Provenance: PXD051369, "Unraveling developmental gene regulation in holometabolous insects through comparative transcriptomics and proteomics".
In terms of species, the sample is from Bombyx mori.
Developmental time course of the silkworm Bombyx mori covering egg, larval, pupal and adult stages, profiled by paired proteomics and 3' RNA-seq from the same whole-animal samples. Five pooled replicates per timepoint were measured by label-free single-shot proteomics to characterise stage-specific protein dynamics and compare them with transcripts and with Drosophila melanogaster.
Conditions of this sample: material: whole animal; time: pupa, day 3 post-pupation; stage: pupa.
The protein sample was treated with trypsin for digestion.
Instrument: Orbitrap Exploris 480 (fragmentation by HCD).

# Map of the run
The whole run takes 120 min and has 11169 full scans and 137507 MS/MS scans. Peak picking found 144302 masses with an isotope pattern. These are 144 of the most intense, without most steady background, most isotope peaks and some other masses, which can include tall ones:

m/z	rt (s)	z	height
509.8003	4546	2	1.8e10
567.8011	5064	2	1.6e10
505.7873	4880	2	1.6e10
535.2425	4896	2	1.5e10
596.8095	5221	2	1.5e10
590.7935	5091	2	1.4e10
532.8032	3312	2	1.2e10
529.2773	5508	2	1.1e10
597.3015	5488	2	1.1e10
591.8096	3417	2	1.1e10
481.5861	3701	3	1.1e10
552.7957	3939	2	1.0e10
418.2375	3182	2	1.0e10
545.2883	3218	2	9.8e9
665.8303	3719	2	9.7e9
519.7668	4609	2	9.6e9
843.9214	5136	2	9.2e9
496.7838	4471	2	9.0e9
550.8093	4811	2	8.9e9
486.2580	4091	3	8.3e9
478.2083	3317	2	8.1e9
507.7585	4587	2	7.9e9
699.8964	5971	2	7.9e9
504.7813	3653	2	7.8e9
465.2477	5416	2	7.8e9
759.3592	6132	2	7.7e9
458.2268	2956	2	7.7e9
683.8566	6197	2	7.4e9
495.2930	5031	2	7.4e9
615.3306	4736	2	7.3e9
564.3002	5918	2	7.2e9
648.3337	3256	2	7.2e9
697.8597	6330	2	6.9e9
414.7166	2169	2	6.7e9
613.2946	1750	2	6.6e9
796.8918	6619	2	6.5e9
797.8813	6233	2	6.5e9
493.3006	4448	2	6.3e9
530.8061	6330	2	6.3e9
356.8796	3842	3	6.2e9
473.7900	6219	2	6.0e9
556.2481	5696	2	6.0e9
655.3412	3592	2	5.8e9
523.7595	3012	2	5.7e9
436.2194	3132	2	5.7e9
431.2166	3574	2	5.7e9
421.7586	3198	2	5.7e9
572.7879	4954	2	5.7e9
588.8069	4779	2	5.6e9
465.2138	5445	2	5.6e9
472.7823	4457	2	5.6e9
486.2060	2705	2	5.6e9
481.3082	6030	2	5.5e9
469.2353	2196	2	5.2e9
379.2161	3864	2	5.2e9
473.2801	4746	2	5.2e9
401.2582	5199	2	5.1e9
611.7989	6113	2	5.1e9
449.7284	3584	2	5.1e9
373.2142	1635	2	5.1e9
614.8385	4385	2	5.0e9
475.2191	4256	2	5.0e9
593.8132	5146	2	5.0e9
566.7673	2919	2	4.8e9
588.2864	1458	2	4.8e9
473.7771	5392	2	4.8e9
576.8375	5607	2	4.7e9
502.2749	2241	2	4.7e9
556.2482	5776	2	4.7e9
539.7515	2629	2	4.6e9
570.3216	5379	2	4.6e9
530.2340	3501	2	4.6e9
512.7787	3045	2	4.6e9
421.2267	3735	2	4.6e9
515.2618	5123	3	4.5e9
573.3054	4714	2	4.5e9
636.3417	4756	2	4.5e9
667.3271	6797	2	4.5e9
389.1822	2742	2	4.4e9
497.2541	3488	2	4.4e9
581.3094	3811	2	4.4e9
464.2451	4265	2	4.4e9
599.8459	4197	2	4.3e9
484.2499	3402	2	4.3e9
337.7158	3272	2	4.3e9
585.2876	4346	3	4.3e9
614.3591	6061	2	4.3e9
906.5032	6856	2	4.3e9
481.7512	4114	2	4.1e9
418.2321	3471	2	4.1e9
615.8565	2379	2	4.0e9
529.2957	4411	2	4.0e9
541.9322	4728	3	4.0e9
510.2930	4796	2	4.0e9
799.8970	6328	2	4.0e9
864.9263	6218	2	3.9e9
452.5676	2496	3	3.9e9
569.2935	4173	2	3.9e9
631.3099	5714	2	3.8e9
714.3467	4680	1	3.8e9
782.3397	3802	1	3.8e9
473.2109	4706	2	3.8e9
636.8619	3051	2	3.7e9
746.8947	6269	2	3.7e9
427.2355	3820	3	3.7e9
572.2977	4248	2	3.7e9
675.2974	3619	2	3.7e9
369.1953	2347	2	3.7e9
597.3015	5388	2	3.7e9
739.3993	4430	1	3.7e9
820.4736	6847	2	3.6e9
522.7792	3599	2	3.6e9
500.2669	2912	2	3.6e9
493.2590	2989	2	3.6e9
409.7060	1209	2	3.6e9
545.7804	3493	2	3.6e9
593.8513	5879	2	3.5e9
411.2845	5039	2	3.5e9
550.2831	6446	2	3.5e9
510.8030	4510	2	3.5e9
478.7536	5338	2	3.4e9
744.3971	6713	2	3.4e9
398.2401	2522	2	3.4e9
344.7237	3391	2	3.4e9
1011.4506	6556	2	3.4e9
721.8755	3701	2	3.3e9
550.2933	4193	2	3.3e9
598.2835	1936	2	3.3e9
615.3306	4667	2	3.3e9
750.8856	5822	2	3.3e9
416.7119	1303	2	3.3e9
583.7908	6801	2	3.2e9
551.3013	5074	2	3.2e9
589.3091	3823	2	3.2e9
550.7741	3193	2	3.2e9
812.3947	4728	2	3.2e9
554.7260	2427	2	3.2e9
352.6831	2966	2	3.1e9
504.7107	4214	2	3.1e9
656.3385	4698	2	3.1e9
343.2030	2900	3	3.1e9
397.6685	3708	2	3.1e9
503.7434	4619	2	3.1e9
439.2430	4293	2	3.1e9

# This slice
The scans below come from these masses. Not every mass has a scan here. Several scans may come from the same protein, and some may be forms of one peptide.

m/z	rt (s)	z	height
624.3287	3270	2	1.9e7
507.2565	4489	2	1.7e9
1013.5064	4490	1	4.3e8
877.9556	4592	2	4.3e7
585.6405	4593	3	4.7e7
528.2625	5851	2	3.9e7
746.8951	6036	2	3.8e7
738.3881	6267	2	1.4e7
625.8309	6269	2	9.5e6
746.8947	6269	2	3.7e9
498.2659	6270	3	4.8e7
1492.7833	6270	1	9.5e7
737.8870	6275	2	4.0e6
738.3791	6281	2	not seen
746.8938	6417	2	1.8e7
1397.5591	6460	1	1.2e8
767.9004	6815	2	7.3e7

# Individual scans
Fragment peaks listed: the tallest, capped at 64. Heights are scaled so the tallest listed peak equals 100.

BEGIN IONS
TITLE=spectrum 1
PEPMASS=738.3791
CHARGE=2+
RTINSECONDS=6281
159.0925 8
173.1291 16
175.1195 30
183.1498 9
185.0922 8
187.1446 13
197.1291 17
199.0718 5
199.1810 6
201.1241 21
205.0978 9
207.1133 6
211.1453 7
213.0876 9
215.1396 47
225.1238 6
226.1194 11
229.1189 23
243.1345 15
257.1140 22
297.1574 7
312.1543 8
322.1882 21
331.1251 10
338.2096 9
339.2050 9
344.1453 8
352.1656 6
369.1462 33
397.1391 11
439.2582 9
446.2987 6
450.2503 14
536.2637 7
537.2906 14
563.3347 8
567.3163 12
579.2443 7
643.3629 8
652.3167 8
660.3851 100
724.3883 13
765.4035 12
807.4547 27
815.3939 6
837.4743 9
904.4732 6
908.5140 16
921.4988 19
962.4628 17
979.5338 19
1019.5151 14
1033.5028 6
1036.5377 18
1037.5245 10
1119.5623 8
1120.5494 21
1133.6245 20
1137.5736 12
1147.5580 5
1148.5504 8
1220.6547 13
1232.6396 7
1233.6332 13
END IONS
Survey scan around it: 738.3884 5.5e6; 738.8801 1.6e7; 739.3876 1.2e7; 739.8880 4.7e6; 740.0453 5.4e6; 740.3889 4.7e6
Identified fragments: no assignments
Proposed sequence: unidentified

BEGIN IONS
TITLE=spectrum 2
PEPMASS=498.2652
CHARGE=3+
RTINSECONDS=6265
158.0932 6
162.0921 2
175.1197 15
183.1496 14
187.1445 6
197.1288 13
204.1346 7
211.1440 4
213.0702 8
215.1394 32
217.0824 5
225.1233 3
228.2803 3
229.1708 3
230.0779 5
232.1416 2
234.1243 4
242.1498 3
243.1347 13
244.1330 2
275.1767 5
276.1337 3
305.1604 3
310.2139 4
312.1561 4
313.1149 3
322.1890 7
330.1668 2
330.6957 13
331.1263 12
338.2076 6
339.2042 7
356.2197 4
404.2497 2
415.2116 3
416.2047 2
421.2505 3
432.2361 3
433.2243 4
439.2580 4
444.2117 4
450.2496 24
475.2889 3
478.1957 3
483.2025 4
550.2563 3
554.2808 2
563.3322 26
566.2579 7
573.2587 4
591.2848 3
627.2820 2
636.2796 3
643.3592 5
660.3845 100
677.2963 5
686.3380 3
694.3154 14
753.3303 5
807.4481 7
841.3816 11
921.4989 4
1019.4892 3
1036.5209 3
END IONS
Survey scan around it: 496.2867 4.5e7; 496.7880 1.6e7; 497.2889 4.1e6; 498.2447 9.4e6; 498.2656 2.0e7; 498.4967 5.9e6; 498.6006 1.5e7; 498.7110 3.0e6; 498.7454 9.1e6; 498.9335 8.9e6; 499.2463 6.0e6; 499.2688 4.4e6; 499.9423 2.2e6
Identified fragments:
175.1197  y1
322.1890  y2
450.2496  y3
563.3322  y4
660.3845  y5
330.6957  y5++
807.4481  y6
921.4989  y7
1036.5209  y8
243.1347  b2
356.2197  b3
686.3380  b6
158.0932  y1-NH3
305.1604  y2-NH3
432.2361  y3-H2O
433.2243  y3-NH3
643.3592  y5-NH3
1019.4892  y8-NH3
225.1233  b2-H2O
338.2076  b3-H2O
439.2580  b4-H2O
554.2808  b5-H2O
215.1394  a2
183.1496  int PI-CO
211.1440  int PI
217.0824  int TD
230.0779  int DN
242.1498  int IQ
276.1337  int QF
312.1561  int ITD-H2O
313.1149  int TDN-H2O
330.1668  int ITD
331.1263  int TDN
339.2042  int PIQ
444.2117  int ITDN
478.1957  int TDNF
Proposed sequence: EIITDNFPIQFR - high

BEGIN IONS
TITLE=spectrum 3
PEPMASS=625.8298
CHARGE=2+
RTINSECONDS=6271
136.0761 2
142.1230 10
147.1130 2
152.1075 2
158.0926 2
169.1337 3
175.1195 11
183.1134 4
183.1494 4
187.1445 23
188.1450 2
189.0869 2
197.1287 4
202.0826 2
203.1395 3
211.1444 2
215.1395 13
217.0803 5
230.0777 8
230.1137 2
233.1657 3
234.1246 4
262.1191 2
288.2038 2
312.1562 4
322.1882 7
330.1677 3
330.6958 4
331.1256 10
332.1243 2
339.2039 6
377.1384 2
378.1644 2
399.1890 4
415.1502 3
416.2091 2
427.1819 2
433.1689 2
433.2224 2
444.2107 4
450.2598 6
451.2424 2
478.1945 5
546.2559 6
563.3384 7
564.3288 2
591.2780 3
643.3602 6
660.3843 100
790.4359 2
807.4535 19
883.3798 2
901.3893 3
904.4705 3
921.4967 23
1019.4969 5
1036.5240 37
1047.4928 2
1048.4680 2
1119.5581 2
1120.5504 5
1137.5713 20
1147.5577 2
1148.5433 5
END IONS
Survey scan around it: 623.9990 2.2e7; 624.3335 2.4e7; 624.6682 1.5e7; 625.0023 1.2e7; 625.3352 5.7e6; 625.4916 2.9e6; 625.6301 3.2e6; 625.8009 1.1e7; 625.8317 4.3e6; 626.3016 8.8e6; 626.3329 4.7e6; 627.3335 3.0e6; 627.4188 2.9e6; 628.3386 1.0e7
Compared with scan 2, this peptide measures about 242.13 Da lighter. The two peak together, so the shorter may have broken off the longer in the ion source. Shared peaks include that scan's y1, y2, y5, y5++, y6, y7 and y8. Moved by the same mass: that scan's b6 to 444.2107 (b4 here).
Identified fragments:
175.1195  y1
322.1882  y2
660.3843  y5
330.6958  y5++
807.4535  y6
921.4967  y7
1036.5240  y8
1137.5713  y9
215.1395  b2
330.1677  b3
444.2107  b4
591.2780  b5
158.0926  y1-NH3
433.2224  y3-NH3
643.3602  y5-NH3
904.4705  y7-NH3
1019.4969  y8-NH3
1119.5581  y9-H2O
1120.5504  y9-NH3
197.1287  b2-H2O
312.1562  b3-H2O
427.1819  b4-NH3
187.1445  a2
183.1494  int PI-CO
189.0869  int TD-CO
202.0826  int DN-CO
211.1444  int PI
217.0803  int TD
230.0777  int DN
234.1246  int NF-CO
262.1191  int NF
331.1256  int TDN
339.2039  int PIQ
478.1945  int TDNF
Proposed sequence: ITDNFPIQFR - high

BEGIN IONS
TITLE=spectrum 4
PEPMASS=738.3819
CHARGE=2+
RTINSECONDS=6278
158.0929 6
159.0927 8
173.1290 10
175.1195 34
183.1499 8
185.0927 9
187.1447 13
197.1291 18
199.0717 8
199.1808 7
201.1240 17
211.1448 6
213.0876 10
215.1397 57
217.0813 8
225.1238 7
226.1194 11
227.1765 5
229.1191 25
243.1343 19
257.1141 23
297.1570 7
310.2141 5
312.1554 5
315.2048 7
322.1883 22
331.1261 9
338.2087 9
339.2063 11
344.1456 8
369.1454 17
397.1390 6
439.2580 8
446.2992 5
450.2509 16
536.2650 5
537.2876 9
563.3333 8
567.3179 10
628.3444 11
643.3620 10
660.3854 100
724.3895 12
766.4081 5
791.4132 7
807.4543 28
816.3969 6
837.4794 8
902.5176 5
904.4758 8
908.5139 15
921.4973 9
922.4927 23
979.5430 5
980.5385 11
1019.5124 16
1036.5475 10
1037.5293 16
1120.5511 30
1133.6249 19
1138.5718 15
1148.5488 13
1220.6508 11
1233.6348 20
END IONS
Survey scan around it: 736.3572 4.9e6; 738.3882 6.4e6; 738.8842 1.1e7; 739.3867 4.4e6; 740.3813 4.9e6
Relative to scan 2, this peptide measures about 17.02 Da lighter. Shared peaks include that scan's b2, y1, y2, y3, y4, y5 and y6. Moved by the same mass: that scan's y7 to 904.4758, y8 to 1019.5124.
Identified fragments:
175.1195  y1
322.1883  y2
450.2509  y3
563.3333  y4
660.3854  y5
807.4543  y6
904.4758  y7
1019.5124  y8
1120.5511  y9
1233.6348  y10
243.1343  b2
158.0929  y1-NH3
643.3620  y5-NH3
225.1238  b2-H2O
338.2087  b3-H2O
439.2580  b4-H2O
215.1397  a2
183.1499  int PI-CO
199.0717  int TD-H2O
199.1808  int II-CO
211.1448  int PI
217.0813  int TD
227.1765  int II
339.2063  int PIQ
Proposed sequence: EIITDN(-nh3)FPIQFR - medium

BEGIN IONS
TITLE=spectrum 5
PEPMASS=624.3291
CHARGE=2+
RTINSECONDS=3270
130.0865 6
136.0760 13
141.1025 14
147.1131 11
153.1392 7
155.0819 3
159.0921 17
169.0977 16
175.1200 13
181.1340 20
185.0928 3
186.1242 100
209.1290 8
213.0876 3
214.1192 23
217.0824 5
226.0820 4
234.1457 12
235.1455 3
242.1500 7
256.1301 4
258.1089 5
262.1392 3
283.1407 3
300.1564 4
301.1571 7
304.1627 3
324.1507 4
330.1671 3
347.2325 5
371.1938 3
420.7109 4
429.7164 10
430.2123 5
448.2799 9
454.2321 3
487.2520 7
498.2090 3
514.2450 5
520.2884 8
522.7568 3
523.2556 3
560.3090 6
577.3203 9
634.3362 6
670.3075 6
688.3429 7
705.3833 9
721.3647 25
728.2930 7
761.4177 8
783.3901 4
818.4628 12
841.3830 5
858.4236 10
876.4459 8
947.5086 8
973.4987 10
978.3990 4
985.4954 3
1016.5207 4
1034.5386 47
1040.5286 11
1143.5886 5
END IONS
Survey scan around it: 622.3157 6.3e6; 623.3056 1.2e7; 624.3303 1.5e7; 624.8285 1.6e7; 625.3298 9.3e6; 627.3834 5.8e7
Identified fragments:
147.1131  y1
234.1457  y2
347.2325  y3
448.2799  y4
577.3203  y5
705.3833  y6
818.4628  y7
947.5086  y8
1034.5386  y9
214.1192  b2
130.0865  y1-NH3
1016.5207  y9-H2O
283.1407  b3-H2O
186.1242  a2
217.0824  int SE
242.1500  int LQ
258.1089  int QE
330.1671  int SEL
371.1938  int ELQ
Proposed sequence: NVSELQETISK - high

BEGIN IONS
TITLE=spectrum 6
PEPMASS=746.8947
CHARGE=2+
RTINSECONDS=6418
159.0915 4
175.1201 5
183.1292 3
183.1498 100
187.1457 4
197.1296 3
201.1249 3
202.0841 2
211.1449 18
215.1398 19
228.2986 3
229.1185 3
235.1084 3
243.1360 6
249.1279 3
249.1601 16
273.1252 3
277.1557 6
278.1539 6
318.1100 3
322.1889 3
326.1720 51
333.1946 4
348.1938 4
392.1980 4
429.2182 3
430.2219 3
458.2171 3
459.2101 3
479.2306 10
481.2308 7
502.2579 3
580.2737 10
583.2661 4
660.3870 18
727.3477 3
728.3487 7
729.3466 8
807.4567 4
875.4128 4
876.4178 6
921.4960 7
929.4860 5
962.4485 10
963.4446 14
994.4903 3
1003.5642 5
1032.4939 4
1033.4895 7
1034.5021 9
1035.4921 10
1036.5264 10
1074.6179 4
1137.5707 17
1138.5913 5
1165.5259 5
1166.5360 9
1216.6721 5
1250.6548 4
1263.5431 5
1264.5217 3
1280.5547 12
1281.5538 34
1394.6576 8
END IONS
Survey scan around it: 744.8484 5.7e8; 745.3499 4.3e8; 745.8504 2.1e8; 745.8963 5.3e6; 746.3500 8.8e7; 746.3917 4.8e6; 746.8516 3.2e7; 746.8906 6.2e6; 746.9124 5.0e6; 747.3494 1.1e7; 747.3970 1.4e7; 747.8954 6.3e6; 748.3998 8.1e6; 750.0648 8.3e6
The same neutral mass as scan 2, at another charge, but 3 min later. Shared peaks include scan 2's b2, y1, y2, y5, y6, y7 and y8.
Identified fragments:
175.1201  y1
322.1889  y2
660.3870  y5
807.4567  y6
921.4960  y7
1036.5264  y8
1137.5707  y9
1250.6548  y10
243.1360  b2
215.1398  a2
Proposed sequence: EIITDNFPIQFR - high

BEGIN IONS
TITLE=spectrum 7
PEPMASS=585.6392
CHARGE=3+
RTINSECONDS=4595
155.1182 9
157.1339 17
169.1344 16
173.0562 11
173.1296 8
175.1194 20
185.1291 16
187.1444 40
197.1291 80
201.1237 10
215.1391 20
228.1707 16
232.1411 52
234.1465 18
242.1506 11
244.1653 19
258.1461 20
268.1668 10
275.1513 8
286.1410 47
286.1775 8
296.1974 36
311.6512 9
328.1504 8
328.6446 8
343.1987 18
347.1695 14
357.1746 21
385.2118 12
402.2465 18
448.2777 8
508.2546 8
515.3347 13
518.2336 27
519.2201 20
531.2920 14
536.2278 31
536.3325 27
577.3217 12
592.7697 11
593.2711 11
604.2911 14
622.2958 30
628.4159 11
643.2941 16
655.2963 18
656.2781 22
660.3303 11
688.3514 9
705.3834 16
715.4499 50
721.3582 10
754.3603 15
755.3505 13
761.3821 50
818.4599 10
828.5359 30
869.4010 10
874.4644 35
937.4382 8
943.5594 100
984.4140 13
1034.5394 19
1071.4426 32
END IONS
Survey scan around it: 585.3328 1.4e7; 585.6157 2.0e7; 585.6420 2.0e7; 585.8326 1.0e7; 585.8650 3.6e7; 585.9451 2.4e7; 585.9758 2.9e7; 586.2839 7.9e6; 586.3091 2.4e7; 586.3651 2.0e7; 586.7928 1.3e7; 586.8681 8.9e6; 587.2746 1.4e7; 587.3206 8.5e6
Compared with scan 5, the neutral mass is about 507.25 Da heavier. The peaks in common include scan 5's y2, y4, y5, y6, y7 and y9. Moved by the same mass: that scan's b2 to 721.3582 (b6 here).
Identified fragments:
234.1465  y2
448.2777  y4
577.3217  y5
705.3834  y6
818.4599  y7
1034.5394  y9
508.2546  b4
622.2958  b5
311.6512  b5++
721.3582  b6
937.4382  b8
761.3821  b13++
688.3514  y6-NH3
275.1513  b2-H2O
604.2911  b5-H2O
Proposed sequence: (ac)-LHTNNVSELQETISK - fairly high

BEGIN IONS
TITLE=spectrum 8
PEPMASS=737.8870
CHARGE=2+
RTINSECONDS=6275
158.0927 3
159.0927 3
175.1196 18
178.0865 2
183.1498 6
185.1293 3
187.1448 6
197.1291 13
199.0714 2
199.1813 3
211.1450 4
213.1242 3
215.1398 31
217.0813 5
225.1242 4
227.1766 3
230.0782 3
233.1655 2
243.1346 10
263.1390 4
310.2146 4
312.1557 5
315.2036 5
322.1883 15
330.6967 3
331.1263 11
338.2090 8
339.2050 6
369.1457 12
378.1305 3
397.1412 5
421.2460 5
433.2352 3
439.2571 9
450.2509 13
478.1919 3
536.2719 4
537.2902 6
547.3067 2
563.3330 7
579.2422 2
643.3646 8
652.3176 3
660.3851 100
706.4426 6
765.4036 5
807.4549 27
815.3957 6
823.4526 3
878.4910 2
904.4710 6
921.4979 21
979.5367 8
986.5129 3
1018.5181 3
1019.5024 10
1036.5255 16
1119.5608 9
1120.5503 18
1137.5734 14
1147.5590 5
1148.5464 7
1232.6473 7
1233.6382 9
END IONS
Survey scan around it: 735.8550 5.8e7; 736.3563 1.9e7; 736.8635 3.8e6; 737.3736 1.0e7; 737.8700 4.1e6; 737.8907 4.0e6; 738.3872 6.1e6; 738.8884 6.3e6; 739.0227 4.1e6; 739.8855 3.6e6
Identified fragments:
175.1196  y1
322.1883  y2
450.2509  y3
563.3330  y4
660.3851  y5
807.4549  y6
921.4979  y7
1036.5255  y8
1119.5608  y9
1232.6473  y10
243.1346  b2
439.2571  b4
815.3957  b7
158.0927  y1-NH3
643.3646  y5-NH3
904.4710  y7-NH3
1018.5181  y8-H2O
1019.5024  y8-NH3
225.1242  b2-H2O
338.2090  b3-H2O
421.2460  b4-H2O
536.2719  b5-H2O
215.1398  a2
183.1498  int PI-CO
197.1291  int IT(-h2o)
199.0714  int T(-h2o)D
199.1813  int II-CO
211.1450  int PI
227.1766  int II
230.0782  int DN
310.2146  int IIT(-h2o)
312.1557  int IT(-h2o)D
339.2050  int PIQ
Proposed sequence: EIIT(-h2o)DNFPIQFR - very low; or E(-h2o)IITDNFPIQFR - very low
Too few site-determining ions to place the modification firmly.

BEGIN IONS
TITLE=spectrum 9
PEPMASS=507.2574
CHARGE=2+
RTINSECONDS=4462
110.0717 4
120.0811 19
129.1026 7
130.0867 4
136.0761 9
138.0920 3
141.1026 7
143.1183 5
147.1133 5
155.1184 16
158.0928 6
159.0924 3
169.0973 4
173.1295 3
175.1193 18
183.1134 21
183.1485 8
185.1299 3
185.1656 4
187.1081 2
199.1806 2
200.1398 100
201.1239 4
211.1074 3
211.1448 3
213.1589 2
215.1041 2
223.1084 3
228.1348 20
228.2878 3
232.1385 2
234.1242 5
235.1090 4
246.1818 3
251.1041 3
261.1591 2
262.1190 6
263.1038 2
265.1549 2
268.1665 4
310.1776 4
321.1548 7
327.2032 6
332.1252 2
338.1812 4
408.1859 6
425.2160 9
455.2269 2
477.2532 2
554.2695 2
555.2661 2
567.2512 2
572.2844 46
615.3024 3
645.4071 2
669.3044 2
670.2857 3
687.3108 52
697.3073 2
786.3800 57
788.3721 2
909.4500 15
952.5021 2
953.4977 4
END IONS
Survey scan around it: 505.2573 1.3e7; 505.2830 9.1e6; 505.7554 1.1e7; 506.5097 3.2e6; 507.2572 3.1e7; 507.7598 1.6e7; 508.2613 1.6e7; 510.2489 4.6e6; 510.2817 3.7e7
Identified fragments:
175.1193  y1
338.1812  y2
425.2160  y3
572.2844  y4
687.3108  y5
786.3800  y6
228.1348  b2
327.2032  b3
158.0928  y1-NH3
321.1548  y2-NH3
408.1859  y3-NH3
554.2695  y4-H2O
669.3044  y5-H2O
670.2857  y5-NH3
211.1074  b2-NH3
310.1776  b3-NH3
200.1398  a2
185.1656  int LV-CO
187.1081  int VD-CO
213.1589  int LV
215.1041  int VD
223.1084  int SY-CO
235.1090  int FS
251.1041  int SY
263.1038  int DF
120.0811  Imm-F
136.0761  Imm-Y
Proposed sequence: NLVDFSYR - high

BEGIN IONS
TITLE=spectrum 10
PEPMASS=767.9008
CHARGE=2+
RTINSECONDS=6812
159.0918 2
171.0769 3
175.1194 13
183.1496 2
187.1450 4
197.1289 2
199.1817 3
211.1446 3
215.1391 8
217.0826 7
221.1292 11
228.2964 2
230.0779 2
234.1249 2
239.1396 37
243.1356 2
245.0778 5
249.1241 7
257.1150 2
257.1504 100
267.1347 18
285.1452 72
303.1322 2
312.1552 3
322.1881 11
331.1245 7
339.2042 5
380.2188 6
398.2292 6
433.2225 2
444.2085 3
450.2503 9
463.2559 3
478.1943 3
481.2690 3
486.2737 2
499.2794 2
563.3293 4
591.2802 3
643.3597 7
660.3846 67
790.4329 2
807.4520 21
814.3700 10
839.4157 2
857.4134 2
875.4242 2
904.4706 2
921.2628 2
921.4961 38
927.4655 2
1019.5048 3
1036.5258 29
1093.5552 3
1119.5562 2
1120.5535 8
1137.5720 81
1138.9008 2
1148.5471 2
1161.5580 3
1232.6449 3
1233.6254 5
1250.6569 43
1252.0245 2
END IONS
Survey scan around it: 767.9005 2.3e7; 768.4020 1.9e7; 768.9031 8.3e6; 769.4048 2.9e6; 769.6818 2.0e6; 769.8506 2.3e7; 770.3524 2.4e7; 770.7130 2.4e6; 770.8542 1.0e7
Against scan 6, the neutral mass is about 42.01 Da heavier. Shared peaks include that scan's y1, y2, y5, y6, y7, y8, y9 and y10. Moved by the same mass: scan 6's b2 to 285.1452.
Identified fragments:
175.1194  y1
322.1881  y2
450.2503  y3
563.3293  y4
660.3846  y5
807.4520  y6
921.4961  y7
1036.5258  y8
1137.5720  y9
1250.6569  y10
285.1452  b2
398.2292  b3
499.2794  b4
875.4242  b7
433.2225  y3-NH3
643.3597  y5-NH3
790.4329  y6-NH3
904.4706  y7-NH3
1019.5048  y8-NH3
1119.5562  y9-H2O
1120.5535  y9-NH3
1232.6449  y10-H2O
1233.6254  y10-NH3
267.1347  b2-H2O
380.2188  b3-H2O
481.2690  b4-H2O
857.4134  b7-H2O
257.1504  a2
183.1496  int PI-CO
187.1450  int IT-CO
197.1289  int IT-H2O
211.1446  int PI
215.1391  int IT
217.0826  int TD
230.0779  int DN
331.1245  int TDN
339.2042  int PIQ
444.2085  int ITDN
478.1943  int TDNF
486.2737  int FPIQ
Proposed sequence: (ac)-EIITDNFPIQFR - low

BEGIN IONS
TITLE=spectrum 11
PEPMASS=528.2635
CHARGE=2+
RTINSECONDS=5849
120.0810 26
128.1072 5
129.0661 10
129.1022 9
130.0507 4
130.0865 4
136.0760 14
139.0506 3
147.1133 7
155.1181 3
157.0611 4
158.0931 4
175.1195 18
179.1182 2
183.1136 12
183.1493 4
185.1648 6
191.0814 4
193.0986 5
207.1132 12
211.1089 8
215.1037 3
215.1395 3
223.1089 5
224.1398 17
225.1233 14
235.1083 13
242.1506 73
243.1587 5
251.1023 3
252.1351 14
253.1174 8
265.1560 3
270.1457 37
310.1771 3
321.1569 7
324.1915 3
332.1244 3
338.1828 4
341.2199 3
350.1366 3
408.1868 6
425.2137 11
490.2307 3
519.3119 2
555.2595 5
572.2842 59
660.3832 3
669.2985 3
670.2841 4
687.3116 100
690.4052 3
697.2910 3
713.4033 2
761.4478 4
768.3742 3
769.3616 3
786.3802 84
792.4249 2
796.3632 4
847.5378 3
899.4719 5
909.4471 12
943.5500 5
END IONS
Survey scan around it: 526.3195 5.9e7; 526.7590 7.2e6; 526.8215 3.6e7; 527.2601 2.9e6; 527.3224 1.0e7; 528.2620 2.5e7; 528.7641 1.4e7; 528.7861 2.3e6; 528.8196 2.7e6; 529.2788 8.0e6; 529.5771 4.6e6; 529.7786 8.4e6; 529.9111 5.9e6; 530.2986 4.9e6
Against scan 9, the neutral mass is about 42.01 Da heavier. Shared peaks include scan 9's y1, y2, y3, y4, y5 and y6. Moved by the same mass: that scan's b2 to 270.1457.
Identified fragments:
175.1195  y1
338.1828  y2
425.2137  y3
572.2842  y4
687.3116  y5
786.3802  y6
899.4719  y7
157.0611  b1
270.1457  b2
158.0931  y1-NH3
321.1569  y2-NH3
408.1868  y3-NH3
555.2595  y4-NH3
669.2985  y5-H2O
670.2841  y5-NH3
768.3742  y6-H2O
252.1351  b2-H2O
253.1174  b2-NH3
129.0661  a1
242.1506  a2
341.2199  a3
207.1132  int FS-CO
215.1037  int VD
223.1089  int SY-CO
235.1083  int FS
251.1023  int SY
332.1244  int DFS-H2O
350.1366  int DFS
120.0810  Imm-F
136.0760  Imm-Y
Proposed sequence: (ac)-NLVDFSYR - medium

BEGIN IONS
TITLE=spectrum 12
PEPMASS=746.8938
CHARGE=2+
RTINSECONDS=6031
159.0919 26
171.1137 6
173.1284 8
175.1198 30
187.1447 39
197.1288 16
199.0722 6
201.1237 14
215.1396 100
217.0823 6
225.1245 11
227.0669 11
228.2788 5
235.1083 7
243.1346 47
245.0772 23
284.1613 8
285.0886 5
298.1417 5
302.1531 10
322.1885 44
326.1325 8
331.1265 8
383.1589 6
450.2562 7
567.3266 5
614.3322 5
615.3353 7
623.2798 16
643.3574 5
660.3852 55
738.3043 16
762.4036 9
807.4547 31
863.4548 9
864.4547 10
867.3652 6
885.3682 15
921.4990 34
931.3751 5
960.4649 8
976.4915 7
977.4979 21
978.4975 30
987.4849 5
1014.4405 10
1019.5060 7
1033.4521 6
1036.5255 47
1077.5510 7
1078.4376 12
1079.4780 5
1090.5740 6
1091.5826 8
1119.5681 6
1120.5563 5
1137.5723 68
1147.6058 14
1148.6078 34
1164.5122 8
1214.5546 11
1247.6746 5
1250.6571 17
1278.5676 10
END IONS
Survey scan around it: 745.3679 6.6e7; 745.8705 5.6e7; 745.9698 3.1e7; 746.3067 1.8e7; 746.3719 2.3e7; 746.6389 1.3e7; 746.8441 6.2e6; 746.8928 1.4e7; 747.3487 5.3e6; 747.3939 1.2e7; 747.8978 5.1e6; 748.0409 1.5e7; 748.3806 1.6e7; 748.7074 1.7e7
The same neutral mass as scan 2, in a different charge state, but 4 min earlier. Shared peaks include scan 2's b2, y1, y2, y5, y6, y7 and y8.
Identified fragments:
175.1198  y1
322.1885  y2
660.3852  y5
807.4547  y6
921.4990  y7
1036.5255  y8
1137.5723  y9
1250.6571  y10
243.1346  b2
643.3574  y5-NH3
1019.5060  y8-NH3
1119.5681  y9-H2O
1120.5563  y9-NH3
225.1245  b2-H2O
215.1396  a2
199.0722  int TD-H2O
217.0823  int TD
331.1265  int TDN
Proposed sequence: EIITDNFPIQFR - high

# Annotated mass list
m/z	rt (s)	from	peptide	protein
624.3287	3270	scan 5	NVSELQETISK	30K protein 24 (H9B457)
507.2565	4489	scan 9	NLVDFSYR	30K protein 24 (H9B457)
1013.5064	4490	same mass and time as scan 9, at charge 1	NLVDFSYR	30K protein 24 (H9B457)
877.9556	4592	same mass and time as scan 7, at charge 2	(ac)-LHTNNVSELQETISK	30K protein 24 (H9B457)
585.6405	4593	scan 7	(ac)-LHTNNVSELQETISK	30K protein 24 (H9B457)
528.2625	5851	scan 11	(ac)-NLVDFSYR (uncertain)	30K protein 24 (H9B457), if the peptide is right
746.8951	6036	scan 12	EIITDNFPIQFR	30K protein 24 (H9B457)
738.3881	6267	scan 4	EIITDN(-nh3)FPIQFR (uncertain)	30K protein 24 (H9B457), if the peptide is right
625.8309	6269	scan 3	ITDNFPIQFR	30K protein 24 (H9B457)
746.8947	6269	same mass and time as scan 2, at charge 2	EIITDNFPIQFR	30K protein 24 (H9B457)
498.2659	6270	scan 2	EIITDNFPIQFR	30K protein 24 (H9B457)
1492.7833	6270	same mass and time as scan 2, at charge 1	EIITDNFPIQFR	30K protein 24 (H9B457)
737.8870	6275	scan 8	EIIT(-h2o)DNFPIQFR (only a guess)	30K protein 24 (H9B457), if the peptide is right
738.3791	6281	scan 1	unknown	-
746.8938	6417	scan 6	EIITDNFPIQFR	30K protein 24 (H9B457)
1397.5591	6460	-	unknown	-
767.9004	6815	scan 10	(ac)-EIITDNFPIQFR (uncertain)	30K protein 24 (H9B457), if the peptide is right

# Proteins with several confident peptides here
- Scans 2, 3, 5, 6, 7, 9 and 12: 5 peptides of 30K protein 24 (101735775, H9B457). These scans cover residues 43-57, 65-72 and 80-91 of its 244 residues. Scans 4, 8, 10 and 11 may belong here too.